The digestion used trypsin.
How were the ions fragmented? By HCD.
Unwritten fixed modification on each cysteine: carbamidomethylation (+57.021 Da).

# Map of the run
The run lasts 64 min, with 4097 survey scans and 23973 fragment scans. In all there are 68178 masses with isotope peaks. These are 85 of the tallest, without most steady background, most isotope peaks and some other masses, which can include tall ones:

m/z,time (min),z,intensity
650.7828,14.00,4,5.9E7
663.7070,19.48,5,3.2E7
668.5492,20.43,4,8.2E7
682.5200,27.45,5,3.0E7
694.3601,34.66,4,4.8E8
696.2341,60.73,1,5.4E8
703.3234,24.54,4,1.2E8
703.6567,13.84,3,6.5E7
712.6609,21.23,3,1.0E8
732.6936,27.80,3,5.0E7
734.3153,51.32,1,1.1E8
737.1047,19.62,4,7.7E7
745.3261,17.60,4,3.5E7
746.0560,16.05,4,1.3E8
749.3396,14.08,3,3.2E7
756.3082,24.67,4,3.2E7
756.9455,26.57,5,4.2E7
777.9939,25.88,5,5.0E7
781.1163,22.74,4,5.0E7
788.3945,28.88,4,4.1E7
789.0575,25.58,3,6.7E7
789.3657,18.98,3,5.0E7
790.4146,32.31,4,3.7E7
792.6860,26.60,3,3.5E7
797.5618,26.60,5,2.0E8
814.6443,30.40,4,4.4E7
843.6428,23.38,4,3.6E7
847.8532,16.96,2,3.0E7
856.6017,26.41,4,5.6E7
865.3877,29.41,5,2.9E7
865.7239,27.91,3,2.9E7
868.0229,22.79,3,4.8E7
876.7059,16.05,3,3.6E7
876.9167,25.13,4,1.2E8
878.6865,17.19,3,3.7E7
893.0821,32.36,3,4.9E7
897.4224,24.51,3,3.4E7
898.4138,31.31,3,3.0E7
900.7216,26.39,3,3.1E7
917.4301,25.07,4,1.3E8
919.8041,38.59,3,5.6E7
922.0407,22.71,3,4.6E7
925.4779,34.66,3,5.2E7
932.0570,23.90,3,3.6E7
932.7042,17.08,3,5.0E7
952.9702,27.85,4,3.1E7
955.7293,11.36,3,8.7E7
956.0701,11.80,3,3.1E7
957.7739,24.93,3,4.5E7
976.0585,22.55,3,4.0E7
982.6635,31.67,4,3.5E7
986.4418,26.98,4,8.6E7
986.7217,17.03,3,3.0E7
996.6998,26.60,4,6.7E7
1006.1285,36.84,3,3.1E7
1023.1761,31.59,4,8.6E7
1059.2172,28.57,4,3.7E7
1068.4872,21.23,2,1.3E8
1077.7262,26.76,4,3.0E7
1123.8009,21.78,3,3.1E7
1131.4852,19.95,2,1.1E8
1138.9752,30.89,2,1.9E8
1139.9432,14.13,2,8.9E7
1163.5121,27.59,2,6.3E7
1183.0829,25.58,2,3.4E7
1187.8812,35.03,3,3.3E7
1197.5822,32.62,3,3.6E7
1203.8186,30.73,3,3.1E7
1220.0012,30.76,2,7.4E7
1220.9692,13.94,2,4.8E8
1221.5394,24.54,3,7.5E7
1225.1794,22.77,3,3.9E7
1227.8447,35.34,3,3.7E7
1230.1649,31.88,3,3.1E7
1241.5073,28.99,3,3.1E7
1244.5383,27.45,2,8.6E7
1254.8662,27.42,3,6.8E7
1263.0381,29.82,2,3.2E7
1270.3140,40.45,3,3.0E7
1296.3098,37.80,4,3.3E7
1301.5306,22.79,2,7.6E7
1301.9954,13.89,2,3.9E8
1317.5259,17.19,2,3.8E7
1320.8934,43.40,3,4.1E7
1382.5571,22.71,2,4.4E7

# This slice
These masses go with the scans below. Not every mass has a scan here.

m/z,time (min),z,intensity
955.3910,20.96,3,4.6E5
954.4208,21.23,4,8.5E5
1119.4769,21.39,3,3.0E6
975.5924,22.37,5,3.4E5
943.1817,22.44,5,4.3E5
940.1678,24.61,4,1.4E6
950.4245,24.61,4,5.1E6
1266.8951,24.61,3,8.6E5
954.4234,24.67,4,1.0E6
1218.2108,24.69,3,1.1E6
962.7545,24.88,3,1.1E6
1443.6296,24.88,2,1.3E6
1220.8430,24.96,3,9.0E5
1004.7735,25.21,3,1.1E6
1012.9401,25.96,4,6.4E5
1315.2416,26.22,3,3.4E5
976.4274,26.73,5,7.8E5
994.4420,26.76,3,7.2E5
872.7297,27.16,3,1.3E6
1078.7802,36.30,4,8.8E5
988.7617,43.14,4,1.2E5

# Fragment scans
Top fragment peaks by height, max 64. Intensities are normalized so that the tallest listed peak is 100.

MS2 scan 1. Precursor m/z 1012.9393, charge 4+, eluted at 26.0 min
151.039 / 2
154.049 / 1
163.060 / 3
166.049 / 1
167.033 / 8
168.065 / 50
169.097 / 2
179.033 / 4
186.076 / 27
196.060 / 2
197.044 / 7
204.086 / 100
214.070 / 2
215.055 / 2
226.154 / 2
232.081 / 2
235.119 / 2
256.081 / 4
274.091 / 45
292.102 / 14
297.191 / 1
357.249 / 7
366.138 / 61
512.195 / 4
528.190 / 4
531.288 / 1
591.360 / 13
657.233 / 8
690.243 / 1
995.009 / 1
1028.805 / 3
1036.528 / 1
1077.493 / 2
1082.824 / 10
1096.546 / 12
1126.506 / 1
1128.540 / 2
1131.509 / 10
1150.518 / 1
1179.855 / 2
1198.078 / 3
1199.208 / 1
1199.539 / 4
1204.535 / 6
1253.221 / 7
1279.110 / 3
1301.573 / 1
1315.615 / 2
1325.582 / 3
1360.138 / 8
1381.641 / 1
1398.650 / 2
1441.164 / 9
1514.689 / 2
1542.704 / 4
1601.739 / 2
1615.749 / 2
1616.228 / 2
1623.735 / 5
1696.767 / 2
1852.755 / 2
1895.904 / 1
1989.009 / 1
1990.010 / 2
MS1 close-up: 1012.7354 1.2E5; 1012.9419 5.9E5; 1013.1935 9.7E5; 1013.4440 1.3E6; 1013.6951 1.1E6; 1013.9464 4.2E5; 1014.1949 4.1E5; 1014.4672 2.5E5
Possible sequences: {"APKPVEMVEN(HexNAc4Hex5Fuc1NeuAc1)STDPHPIK": "fairly confident"}
Fragment ions: HexNAc-2H2O 168.065 | b2 169.097 | HexNAc-H2O 186.076 | HexNAc 204.086 | PK internal 226.154 | PH internal 235.119 | NeuAc-H2O 274.091 | NeuAc 292.102 | b3 297.191 | y3 357.249 | HexHexNAc 366.138 | HexHexNAcFuc 512.195 | Hex2HexNAc 528.190 | y5 591.360 | HexHexNAcNeuAc 657.233 | Y0++ 995.009 | Y1++ 1096.546 | Y2++ 1198.078 | Y3++ 1279.110 | Y4++ 1360.138 | b13 1398.650 | Y5++ 1441.164 | b15-NH3 1615.749 | Y0 1989.009 | Y0 isotope 1990.010

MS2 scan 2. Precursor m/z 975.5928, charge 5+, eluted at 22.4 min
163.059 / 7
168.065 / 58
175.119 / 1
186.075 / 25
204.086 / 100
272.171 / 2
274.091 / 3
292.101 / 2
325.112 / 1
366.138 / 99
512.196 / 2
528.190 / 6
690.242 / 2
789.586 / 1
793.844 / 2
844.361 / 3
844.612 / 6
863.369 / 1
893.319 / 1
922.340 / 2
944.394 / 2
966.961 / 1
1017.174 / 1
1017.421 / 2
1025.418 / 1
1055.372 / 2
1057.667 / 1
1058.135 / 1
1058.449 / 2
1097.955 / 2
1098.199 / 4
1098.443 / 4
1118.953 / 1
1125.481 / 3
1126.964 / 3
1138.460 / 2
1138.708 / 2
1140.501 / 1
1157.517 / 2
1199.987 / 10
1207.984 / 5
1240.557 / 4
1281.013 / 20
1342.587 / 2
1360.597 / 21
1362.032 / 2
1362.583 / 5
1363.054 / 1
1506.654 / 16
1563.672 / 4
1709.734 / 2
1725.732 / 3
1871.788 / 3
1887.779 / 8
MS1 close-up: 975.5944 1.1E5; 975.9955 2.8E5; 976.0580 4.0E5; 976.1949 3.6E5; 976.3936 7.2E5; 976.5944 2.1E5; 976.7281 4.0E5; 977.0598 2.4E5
Possible sequences: unidentified

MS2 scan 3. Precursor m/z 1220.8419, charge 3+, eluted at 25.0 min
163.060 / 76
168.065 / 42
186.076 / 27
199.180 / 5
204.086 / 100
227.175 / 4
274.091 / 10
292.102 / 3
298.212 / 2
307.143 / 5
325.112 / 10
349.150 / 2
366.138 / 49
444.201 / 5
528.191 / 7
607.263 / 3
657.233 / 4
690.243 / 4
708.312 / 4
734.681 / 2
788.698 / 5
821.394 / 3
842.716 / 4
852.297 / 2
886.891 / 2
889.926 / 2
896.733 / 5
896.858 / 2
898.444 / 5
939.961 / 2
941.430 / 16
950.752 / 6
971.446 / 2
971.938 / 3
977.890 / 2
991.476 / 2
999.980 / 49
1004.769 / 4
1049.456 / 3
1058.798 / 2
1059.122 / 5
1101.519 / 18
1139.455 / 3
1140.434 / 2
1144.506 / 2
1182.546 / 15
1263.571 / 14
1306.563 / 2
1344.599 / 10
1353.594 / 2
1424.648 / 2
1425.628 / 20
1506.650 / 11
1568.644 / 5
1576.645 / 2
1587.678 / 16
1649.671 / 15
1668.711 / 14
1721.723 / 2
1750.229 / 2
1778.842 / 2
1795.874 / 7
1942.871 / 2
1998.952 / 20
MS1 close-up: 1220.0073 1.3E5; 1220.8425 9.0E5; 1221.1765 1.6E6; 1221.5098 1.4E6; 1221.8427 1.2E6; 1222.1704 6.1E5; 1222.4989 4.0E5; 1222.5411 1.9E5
Possible sequences: {"LLANYASQNITYHCK plus an N-glycan near 1865 Da; its composition is open": "fairly confident"}
Fragment ions: HexNAc-2H2O 168.065 | HexNAc-H2O 186.076 | a2 199.180 | HexNAc 204.086 | b2 227.175 | b3 298.212 | y2 307.143 | ANY internal 349.150 | HexHexNAc 366.138 | y3 444.201 | Hex2HexNAc 528.191 | y4 607.263 | y5 708.312 | Y2+++ 734.681 | Y3+++ 788.698 | y6 821.394 | Y4+++ 842.716 | Y5+++ 896.733 | Y0++ 898.444 | Y1++ 999.980 | Y2++ 1101.519 | Y3++ 1182.546 | Y4++ 1263.571 | Y5++ 1344.599 | Y0 1795.874 | Y1 1998.952

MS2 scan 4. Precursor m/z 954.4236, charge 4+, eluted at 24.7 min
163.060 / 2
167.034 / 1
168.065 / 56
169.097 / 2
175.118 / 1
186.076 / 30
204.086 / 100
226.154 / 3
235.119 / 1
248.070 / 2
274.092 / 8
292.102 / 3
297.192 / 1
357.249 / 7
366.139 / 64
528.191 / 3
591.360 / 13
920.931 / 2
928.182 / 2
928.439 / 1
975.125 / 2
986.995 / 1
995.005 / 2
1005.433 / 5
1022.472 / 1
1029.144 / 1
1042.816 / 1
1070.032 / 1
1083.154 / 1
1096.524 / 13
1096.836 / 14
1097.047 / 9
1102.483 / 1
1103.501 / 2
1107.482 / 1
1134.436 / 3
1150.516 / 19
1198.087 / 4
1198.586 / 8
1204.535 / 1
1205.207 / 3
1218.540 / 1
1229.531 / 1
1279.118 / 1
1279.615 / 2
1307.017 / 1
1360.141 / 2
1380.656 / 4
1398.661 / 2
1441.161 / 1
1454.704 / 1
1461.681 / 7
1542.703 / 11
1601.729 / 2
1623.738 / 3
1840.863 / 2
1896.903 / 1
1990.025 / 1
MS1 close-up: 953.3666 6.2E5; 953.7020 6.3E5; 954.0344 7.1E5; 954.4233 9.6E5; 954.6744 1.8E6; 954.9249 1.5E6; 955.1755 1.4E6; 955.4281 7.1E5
Possible sequences: {"APKPVEMVENSTDPHPIK, glycosylated (about 1826 Da of glycan, composition uncertain)": "fairly confident"}
Fragment ions: HexNAc-2H2O 168.065 | b2 169.097 | HexNAc-H2O 186.076 | HexNAc 204.086 | PK internal 226.154 | PH internal 235.119 | b3 297.192 | y3 357.249 | HexHexNAc 366.139 | Hex2HexNAc 528.191 | y5 591.360 | Y0++ 995.005 | Y2++ 1198.087 | Y2++ isotope 1198.586 | Y3++ 1279.118 | Y3++ isotope 1279.615 | Y4++ 1360.141 | b13-H2O 1380.656 | b13 1398.661 | Y5++ 1441.161

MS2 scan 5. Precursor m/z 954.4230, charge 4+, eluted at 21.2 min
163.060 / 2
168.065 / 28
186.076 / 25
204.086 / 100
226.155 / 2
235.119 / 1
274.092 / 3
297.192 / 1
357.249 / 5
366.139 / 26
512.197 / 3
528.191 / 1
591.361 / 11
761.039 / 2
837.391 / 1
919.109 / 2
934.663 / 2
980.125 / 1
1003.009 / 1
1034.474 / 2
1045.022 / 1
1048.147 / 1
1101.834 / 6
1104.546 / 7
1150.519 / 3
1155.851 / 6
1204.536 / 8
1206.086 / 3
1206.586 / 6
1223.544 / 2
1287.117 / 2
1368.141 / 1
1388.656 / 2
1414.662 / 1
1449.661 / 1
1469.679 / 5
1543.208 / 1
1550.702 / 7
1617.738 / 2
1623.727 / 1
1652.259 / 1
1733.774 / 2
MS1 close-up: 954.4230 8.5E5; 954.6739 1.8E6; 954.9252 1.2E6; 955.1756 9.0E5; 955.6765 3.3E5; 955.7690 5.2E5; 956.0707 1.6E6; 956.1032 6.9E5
Possible sequences: none found

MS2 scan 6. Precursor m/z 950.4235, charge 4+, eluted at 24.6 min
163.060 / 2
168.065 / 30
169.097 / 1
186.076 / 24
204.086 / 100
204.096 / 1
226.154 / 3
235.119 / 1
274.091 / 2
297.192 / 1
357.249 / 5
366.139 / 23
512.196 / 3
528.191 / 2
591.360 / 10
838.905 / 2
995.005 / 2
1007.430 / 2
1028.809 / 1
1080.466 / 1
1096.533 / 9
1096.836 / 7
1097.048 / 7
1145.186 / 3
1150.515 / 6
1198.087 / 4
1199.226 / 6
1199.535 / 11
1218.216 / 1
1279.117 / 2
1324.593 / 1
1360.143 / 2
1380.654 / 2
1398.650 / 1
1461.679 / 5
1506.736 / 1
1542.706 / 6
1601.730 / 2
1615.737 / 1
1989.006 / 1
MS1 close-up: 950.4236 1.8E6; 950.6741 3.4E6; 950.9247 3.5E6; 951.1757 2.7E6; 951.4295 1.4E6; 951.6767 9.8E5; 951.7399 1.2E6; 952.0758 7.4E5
Possible sequences: {"APKPVEMVEN(HexNAc5Hex4Fuc1)STDPHPIK": "fairly confident"}
Fragment ions: HexNAc-2H2O 168.065 | b2 169.097 | HexNAc-H2O 186.076 | HexNAc 204.086 | PK internal 226.154 | PH internal 235.119 | b3 297.192 | y3 357.249 | HexHexNAc 366.139 | HexHexNAcFuc 512.196 | Hex2HexNAc 528.191 | y5 591.360 | Y0++ 995.005 | Y2++ 1198.087 | Y3++ 1279.117 | Y4++ 1360.143 | b13-H2O 1380.654 | b13 1398.650 | b15-NH3 1615.737 | Y0 1989.006

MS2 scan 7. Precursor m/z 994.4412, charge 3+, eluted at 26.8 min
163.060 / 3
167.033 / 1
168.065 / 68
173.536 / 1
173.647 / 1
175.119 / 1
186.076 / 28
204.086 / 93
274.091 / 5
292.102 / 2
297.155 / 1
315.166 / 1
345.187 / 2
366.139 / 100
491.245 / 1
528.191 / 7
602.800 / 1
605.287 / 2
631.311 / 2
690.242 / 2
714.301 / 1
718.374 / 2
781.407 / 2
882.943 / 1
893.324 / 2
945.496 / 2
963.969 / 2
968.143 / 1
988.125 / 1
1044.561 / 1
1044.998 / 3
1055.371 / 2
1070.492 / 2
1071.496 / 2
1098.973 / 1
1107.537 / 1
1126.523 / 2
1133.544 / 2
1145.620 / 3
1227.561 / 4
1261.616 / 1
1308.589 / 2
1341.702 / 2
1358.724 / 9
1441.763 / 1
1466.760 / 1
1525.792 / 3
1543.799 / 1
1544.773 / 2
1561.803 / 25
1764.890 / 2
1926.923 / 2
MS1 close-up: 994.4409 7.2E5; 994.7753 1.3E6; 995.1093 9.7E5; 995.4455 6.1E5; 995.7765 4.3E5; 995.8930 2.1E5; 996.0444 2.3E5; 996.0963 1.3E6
Possible sequences: {"NVTVNILNDQTK plus an N-glycan near 1623 Da; its composition is open": "fairly confident"}
Fragment ions: HexNAc-2H2O 168.065 | HexNAc-H2O 186.076 | HexNAc 204.086 | b3-H2O 297.155 | b3 315.166 | HexHexNAc 366.139 | y4 491.245 | Hex2HexNAc 528.191 | y5 605.287 | y6 718.374 | Y1++ 781.407 | Y2++ 882.943 | y8 945.496 | Y3++ 963.969 | y9 1044.561 | Y4++ 1044.998 | y10 1145.620 | Y0 1358.724 | Y1 1561.803 | Y2 1764.890 | Y3 1926.923

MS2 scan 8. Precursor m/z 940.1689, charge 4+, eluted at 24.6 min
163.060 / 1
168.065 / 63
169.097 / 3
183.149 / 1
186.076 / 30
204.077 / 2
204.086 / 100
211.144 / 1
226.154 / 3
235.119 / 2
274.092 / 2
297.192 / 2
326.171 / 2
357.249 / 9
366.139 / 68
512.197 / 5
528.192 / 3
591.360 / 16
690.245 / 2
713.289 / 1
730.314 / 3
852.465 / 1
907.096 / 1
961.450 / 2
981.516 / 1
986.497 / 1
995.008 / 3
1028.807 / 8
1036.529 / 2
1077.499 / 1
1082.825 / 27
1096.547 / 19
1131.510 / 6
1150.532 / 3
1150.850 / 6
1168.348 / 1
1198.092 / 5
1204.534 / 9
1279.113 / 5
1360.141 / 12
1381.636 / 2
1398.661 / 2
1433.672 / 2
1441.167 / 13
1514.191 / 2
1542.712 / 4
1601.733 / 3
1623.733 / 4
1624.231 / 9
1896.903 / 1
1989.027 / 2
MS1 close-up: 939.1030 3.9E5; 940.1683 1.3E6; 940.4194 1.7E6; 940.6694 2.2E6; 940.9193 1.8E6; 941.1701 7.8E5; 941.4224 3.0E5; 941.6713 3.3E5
Possible sequences: {"APKPVEMVEN(HexNAc4Hex5Fuc1)STDPHPIK": "fairly confident"}
Fragment ions: HexNAc-2H2O 168.065 | b2 169.097 | PI-CO internal 183.149 | HexNAc-H2O 186.076 | HexNAc 204.086 | PI internal 211.144 | PK internal 226.154 | PH internal 235.119 | b3 297.192 | PVE internal 326.171 | y3 357.249 | HexHexNAc 366.139 | HexHexNAcFuc 512.197 | Hex2HexNAc 528.192 | y5 591.360 | b8 852.465 | Y4+++ 907.096 | Y0++ 995.008 | Y1++ 1096.547 | Y2++ 1198.092 | Y3++ 1279.113 | Y4++ 1360.141 | b13-NH3 1381.636 | b13 1398.661 | Y5++ 1441.167

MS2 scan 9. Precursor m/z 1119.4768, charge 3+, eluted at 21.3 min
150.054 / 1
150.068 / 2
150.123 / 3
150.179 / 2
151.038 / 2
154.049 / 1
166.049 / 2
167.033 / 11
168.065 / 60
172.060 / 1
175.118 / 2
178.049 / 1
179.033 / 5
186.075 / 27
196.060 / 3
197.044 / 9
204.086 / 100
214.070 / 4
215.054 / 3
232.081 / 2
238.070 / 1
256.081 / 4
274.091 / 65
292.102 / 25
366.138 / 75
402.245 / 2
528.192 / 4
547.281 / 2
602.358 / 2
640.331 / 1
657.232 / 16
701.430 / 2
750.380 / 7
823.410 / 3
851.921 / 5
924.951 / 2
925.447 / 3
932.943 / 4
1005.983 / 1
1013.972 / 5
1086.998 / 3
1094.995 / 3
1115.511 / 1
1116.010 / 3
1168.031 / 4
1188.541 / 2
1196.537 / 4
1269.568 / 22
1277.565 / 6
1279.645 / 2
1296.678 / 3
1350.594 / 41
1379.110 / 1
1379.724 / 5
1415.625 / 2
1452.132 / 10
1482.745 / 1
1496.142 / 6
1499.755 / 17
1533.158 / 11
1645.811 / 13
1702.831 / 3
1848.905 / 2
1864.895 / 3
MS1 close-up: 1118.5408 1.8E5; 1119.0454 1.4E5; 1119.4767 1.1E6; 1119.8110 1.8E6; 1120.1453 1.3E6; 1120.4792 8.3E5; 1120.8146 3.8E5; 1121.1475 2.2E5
Possible sequences: {"WTGHN(HexNAc4Hex5Fuc1NeuAc1)VTVVQR": "fairly confident"}
Fragment ions: HexNAc-2H2O 168.065 | y1 175.118 | HexNAc-H2O 186.075 | HexNAc 204.086 | NeuAc-H2O 274.091 | NeuAc 292.102 | HexHexNAc 366.138 | y3 402.245 | Hex2HexNAc 528.192 | y10-NH3++ 547.281 | y5 602.358 | HexHexNAcNeuAc 657.232 | y6 701.430 | Y1++ 750.380 | Y1+Fuc++ 823.410 | Y2++ 851.921 | Y2+Fuc++ 924.951 | Y2+Fuc++ isotope 925.447 | Y3++ 932.943 | Y4++ 1013.972 | Y5++ 1094.995 | Y0 1296.678 | Y1 1499.755 | Y1+Fuc 1645.811 | Y2 1702.831 | Y2+Fuc 1848.905 | Y3 1864.895

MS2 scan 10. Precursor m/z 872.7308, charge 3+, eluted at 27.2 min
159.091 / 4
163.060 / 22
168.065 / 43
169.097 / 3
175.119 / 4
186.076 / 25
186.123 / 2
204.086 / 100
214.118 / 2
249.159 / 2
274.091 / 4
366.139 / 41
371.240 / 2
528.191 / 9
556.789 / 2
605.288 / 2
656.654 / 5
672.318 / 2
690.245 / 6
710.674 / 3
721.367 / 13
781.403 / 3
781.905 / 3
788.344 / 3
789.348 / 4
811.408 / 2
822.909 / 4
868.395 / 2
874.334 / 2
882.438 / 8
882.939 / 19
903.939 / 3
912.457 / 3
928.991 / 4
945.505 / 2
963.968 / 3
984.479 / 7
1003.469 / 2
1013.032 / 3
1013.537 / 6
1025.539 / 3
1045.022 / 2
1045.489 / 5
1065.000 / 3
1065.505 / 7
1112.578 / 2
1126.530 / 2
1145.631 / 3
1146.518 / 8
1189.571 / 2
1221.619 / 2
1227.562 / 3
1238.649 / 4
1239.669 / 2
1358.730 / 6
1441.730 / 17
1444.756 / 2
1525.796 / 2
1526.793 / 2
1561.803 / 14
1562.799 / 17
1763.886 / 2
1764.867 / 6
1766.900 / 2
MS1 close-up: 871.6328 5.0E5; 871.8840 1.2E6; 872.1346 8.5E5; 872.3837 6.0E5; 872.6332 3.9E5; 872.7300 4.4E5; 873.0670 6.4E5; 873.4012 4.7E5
Possible sequences: {"N(HexNAc3Hex4)VTVNILNDQTK": "fairly confident"}
Fragment ions: HexNAc-2H2O 168.065 | HexNAc-H2O 186.076 | a2 186.123 | HexNAc 204.086 | b2 214.118 | HexHexNAc 366.139 | Hex2HexNAc 528.191 | y5 605.288 | Y1++ 781.403 | Y1++ isotope 781.905 | Y2++ 882.939 | y8 945.505 | Y3++ 963.968 | y10 1145.631 | Y0 1358.730 | Y1 1561.803 | Y1 isotope 1562.799 | Y2 1764.867

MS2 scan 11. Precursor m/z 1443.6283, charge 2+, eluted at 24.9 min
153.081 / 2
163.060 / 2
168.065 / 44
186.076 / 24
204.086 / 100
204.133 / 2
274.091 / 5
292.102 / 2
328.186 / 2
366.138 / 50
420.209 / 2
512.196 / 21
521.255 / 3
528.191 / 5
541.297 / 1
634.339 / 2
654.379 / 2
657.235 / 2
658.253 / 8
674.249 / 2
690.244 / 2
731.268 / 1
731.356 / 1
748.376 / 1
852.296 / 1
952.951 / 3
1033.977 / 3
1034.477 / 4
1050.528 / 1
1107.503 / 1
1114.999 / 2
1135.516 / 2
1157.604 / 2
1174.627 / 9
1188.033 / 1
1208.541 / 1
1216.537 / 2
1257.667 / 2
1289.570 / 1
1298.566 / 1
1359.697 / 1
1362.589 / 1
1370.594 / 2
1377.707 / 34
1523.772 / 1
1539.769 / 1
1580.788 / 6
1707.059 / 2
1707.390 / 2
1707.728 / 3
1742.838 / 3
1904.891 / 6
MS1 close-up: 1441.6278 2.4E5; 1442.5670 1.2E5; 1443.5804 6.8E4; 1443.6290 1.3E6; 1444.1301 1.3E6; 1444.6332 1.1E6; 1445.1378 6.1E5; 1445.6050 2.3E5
Possible sequences: {"IVDVNLTSEGK with an N-glycan of about 1712 Da, composition not settled": "fairly confident"}
Fragment ions: HexNAc-2H2O 168.065 | HexNAc-H2O 186.076 | HexNAc 204.086 | y2 204.133 | b3 328.186 | HexHexNAc 366.138 | y4 420.209 | HexHexNAcFuc 512.196 | y5 521.255 | Hex2HexNAc 528.191 | b5 541.297 | y6 634.339 | b6 654.379 | y7-NH3 731.356 | y7 748.376 | Y4++ 952.951 | Y5++ 1033.977 | Y5++ isotope 1034.477 | Y0 1174.627 | Y1 1377.707 | Y1+Fuc 1523.772 | Y2 1580.788 | Y3 1742.838 | Y4 1904.891

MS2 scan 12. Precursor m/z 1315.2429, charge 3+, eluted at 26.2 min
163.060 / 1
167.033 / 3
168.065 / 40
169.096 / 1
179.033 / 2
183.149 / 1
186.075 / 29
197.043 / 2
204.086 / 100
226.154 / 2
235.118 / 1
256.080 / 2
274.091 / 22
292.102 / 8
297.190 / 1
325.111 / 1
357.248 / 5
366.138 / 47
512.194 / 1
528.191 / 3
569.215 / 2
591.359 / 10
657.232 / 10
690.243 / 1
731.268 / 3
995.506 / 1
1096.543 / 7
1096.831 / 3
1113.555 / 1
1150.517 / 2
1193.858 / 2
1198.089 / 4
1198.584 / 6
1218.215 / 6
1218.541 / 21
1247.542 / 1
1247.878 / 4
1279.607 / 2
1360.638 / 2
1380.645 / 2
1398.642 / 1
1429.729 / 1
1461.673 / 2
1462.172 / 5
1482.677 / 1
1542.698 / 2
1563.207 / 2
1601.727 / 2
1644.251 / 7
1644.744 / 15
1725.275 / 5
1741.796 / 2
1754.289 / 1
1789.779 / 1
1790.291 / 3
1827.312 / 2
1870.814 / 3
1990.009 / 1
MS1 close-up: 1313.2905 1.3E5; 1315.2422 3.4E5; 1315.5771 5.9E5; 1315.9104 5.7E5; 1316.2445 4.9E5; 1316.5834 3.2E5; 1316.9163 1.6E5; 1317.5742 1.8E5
Possible sequences: {"APKPVEMVENSTDPHPIK with an N-glycan of about 1955 Da, composition not settled": "fairly confident"}
Fragment ions: HexNAc-2H2O 168.065 | b2 169.096 | HexNAc-H2O 186.075 | HexNAc 204.086 | PK internal 226.154 | PH internal 235.118 | NeuAc-H2O 274.091 | NeuAc 292.102 | b3 297.190 | y3 357.248 | HexHexNAc 366.138 | Hex2HexNAc 528.191 | y5 591.359 | HexHexNAcNeuAc 657.232 | Y1++ 1096.543 | Y2++ 1198.089 | Y2++ isotope 1198.584 | b13-H2O 1380.645 | b13 1398.642

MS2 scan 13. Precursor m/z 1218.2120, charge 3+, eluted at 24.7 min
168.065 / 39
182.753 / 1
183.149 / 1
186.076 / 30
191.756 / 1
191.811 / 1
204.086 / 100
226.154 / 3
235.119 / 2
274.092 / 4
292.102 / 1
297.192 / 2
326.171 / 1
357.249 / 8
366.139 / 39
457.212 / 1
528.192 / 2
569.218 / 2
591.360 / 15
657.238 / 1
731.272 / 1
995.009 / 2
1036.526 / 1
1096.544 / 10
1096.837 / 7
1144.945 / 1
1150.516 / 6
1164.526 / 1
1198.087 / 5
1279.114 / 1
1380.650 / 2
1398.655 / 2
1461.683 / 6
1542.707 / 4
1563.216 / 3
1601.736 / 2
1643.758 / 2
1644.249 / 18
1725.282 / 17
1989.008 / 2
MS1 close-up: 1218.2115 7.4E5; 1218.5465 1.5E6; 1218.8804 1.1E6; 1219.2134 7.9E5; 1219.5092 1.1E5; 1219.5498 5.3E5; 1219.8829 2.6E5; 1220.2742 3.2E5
Possible sequences: no confident match

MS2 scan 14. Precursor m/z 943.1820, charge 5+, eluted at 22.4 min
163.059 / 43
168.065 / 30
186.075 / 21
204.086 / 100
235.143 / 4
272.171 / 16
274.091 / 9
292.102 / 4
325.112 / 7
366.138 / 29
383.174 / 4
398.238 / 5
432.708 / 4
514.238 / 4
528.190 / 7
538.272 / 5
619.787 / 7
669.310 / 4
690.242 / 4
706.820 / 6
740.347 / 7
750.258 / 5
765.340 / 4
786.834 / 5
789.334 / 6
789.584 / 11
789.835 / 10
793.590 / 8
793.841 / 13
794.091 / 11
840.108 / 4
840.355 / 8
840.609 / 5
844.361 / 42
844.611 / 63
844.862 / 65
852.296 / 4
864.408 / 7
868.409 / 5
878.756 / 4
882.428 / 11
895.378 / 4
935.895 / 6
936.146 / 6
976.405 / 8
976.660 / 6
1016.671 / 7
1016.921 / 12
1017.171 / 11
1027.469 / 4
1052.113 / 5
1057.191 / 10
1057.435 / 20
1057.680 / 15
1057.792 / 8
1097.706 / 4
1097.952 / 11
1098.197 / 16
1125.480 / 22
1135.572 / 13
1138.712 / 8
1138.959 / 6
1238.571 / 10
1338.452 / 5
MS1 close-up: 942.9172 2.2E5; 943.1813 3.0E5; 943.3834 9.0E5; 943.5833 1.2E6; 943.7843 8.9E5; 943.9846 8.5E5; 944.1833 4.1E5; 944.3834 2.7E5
Possible sequences: {"YVHNHNVYTNNENCSSPSWQAMHEPR, glycosylated (about 1541 Da of glycan, composition uncertain)": "fairly confident"}
Fragment ions: HexNAc-2H2O 168.065 | HexNAc-H2O 186.075 | HexNAc 204.086 | a2 235.143 | y2 272.171 | HexHexNAc 366.138 | b6++ 383.174 | b7++ 432.708 | b4 514.238 | Hex2HexNAc 528.190 | y4 538.272 | y10++ 619.787 | y5 669.310 | y12++ 706.820 | y6 740.347 | b6 765.340 | y13++ 786.834 | Y0++++ 793.590 | Y0++++ isotope 793.841 | Y0++++ 2nd isotope 794.091 | Y1++++ 844.361 | Y1++++ isotope 844.611 | Y1++++ 2nd isotope 844.862 | b7 864.408 | y7 868.409 | Y5++++ 1016.671 | Y5++++ isotope 1016.921 | Y5++++ 2nd isotope 1017.171 | b8 1027.469 | Y0+++ 1057.792 | Y1+++ 1125.480 | y10 1238.571

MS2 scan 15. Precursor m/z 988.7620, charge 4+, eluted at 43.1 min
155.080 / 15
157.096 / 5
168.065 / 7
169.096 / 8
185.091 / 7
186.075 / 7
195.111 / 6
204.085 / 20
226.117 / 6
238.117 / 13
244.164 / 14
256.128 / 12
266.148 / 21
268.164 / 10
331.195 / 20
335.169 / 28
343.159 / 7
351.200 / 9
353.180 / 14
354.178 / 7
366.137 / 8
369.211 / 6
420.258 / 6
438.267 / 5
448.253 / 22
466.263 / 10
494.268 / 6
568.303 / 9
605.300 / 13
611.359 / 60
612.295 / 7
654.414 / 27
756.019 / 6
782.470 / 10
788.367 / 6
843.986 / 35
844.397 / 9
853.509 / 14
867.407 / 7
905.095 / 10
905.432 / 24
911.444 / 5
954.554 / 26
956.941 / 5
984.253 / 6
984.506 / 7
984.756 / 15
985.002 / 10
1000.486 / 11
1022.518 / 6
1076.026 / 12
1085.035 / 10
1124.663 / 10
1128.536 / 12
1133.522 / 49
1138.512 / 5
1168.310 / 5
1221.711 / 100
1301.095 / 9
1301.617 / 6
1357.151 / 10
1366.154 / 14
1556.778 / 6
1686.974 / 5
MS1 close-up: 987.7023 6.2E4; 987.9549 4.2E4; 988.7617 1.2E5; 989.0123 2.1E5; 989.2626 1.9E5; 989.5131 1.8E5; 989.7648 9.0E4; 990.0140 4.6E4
Possible sequences: {"SPASSS(ph)LPAFLPTTHSPPGPQQPPASLPGLTAQPLLSPK": "tentative", "SPASS(ph)SLPAFLPTTHSPPGPQQPPASLPGLTAQPLLSPK": "doubtful", "SPASSSLPAFLPTTHS(ph)PPGPQQPPASLPGLTAQPLLSPK": "doubtful"}
The fragments leave the site open.
Fragment ions for the first candidate: PG internal 155.080 | a2 157.096 | PA internal 169.096 | b2 185.091 | PP internal 195.111 | PQ internal 226.117 | b3-H2O 238.117 | y2 244.164 | b3 256.128 | PPA internal 266.148 | LPG internal 268.164 | y3 331.195 | b4 343.159 | PPAS internal 353.180 | PASL internal 369.211 | PPASL internal 466.263 | PGLTAQ internal 568.303 | PPGPQQ internal 605.300 | y12++ 611.359 | b7-H3PO4 612.295 | y6 654.414 | y7 782.470 | y17++ 843.986 | y8 853.509 | y9 954.554 | b19++ 956.941 | prec-H2O++++ 984.253 | prec-NH3++++ 984.506 | prec-NH3++++ isotope 984.756 | prec-NH3++++ 2nd isotope 985.002 | y11 1124.663 | b22++ 1133.522 | b11 1138.512 | y12 1221.711 | b26-NH3++ 1301.095 | b27-H2O++ 1357.151 | b27++ 1366.154 | y17 1686.974

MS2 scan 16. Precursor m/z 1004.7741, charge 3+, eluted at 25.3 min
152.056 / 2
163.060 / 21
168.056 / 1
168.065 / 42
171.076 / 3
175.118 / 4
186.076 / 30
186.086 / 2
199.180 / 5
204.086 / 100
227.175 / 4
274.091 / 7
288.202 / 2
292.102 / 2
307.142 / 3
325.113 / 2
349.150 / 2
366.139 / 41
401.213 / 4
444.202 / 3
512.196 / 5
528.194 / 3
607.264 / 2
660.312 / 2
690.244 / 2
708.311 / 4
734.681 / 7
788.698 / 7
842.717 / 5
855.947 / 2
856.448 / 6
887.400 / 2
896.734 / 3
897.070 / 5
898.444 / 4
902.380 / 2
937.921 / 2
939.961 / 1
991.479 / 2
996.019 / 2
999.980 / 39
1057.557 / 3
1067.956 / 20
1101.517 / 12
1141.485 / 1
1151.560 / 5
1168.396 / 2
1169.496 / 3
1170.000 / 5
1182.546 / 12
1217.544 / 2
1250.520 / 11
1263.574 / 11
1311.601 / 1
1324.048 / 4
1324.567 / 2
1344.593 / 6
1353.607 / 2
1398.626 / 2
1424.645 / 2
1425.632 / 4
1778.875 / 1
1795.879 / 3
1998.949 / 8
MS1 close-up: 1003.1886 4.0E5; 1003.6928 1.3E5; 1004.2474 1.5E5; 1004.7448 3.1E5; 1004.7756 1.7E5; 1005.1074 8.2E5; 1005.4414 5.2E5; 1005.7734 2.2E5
Possible sequences: {"LLANYASQNITYHCK with an N-glycan of about 1216 Da, composition not settled": "fairly confident"}
Fragment ions: HexNAc-2H2O 168.065 | HexNAc-H2O 186.076 | AN internal 186.086 | a2 199.180 | HexNAc 204.086 | b2 227.175 | y2 307.142 | ANY internal 349.150 | HexHexNAc 366.139 | y3 444.202 | Hex2HexNAc 528.194 | y4 607.264 | y5 708.311 | Y2+++ 734.681 | Y3+++ 788.698 | Y4+++ 842.717 | Y5+++ 896.734 | Y5+++ isotope 897.070 | Y0++ 898.444 | Y1++ 999.980 | Y2++ 1101.517 | Y3++ 1182.546 | Y4++ 1263.574 | Y5++ 1344.593 | Y0 1795.879 | Y1 1998.949

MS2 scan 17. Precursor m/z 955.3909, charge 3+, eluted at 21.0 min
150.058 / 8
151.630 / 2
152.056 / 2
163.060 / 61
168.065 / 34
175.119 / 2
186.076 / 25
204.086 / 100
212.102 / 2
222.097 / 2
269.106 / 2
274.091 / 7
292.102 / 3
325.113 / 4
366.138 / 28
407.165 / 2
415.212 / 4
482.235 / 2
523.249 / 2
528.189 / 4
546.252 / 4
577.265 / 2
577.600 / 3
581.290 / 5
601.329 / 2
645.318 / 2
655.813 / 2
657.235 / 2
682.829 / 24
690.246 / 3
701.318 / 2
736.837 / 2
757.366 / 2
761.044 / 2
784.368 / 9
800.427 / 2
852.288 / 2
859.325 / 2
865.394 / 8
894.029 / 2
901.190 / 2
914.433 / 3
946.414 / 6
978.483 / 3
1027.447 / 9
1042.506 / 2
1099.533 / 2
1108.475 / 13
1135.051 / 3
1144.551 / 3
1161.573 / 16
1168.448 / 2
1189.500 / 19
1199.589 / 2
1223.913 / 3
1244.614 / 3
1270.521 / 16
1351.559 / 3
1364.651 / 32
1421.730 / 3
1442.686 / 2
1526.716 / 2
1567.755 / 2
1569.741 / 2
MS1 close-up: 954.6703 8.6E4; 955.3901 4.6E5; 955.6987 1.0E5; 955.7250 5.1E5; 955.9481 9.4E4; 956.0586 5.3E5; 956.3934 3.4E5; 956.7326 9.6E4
Possible sequences: {"NSTTLVMHMK, glycosylated (about 1703 Da of glycan, composition uncertain)": "fairly confident"}
Fragment ions: HexNAc-2H2O 168.065 | HexNAc-H2O 186.076 | HexNAc 204.086 | MH internal 269.106 | HexHexNAc 366.138 | y3 415.212 | Y2+++ 523.249 | Hex2HexNAc 528.189 | y4 546.252 | Y3+++ 577.265 | Y3+++ isotope 577.600 | Y0++ 581.290 | y5 645.318 | Y1++ 682.829 | Y2++ 784.368 | Y3++ 865.394 | Y4++ 946.414 | Y5++ 1027.447 | Y0 1161.573 | Y1 1364.651 | Y2 1567.755

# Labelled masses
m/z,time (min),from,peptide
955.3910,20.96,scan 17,NSTTLVMHMK plus an N-glycan near 1703 Da; its composition is open
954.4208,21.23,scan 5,unknown
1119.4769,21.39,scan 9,WTGHN(HexNAc4Hex5Fuc1NeuAc1)VTVVQR
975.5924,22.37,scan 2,unknown
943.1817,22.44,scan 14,"YVHNHNVYTNNENCSSPSWQAMHEPR, glycosylated (about 1541 Da of glycan, composition uncertain)"
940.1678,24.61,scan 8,APKPVEMVEN(HexNAc4Hex5Fuc1)STDPHPIK
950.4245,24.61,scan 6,APKPVEMVEN(HexNAc5Hex4Fuc1)STDPHPIK
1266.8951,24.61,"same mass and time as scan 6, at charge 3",APKPVEMVEN(HexNAc5Hex4Fuc1)STDPHPIK
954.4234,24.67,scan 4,"APKPVEMVENSTDPHPIK, glycosylated (about 1826 Da of glycan, composition uncertain)"
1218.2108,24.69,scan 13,unknown
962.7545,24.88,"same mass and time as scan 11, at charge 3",IVDVNLTSEGK plus an N-glycan near 1712 Da; its composition is open
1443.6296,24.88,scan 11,IVDVNLTSEGK carrying about 1712 Da of N-glycan of unsettled composition
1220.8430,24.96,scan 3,"LLANYASQNITYHCK, glycosylated (about 1865 Da of glycan, composition uncertain)"
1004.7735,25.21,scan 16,LLANYASQNITYHCK plus an N-glycan near 1216 Da; its composition is open
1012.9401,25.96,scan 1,APKPVEMVEN(HexNAc4Hex5Fuc1NeuAc1)STDPHPIK
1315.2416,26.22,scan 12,APKPVEMVENSTDPHPIK carrying about 1955 Da of N-glycan of unsettled composition
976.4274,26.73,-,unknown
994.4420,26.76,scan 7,"NVTVNILNDQTK with an N-glycan of about 1623 Da, composition not settled"
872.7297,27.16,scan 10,N(HexNAc3Hex4)VTVNILNDQTK
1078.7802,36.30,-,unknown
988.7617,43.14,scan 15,SPASSS(ph)LPAFLPTTHSPPGPQQPPASLPGLTAQPLLSPK (uncertain)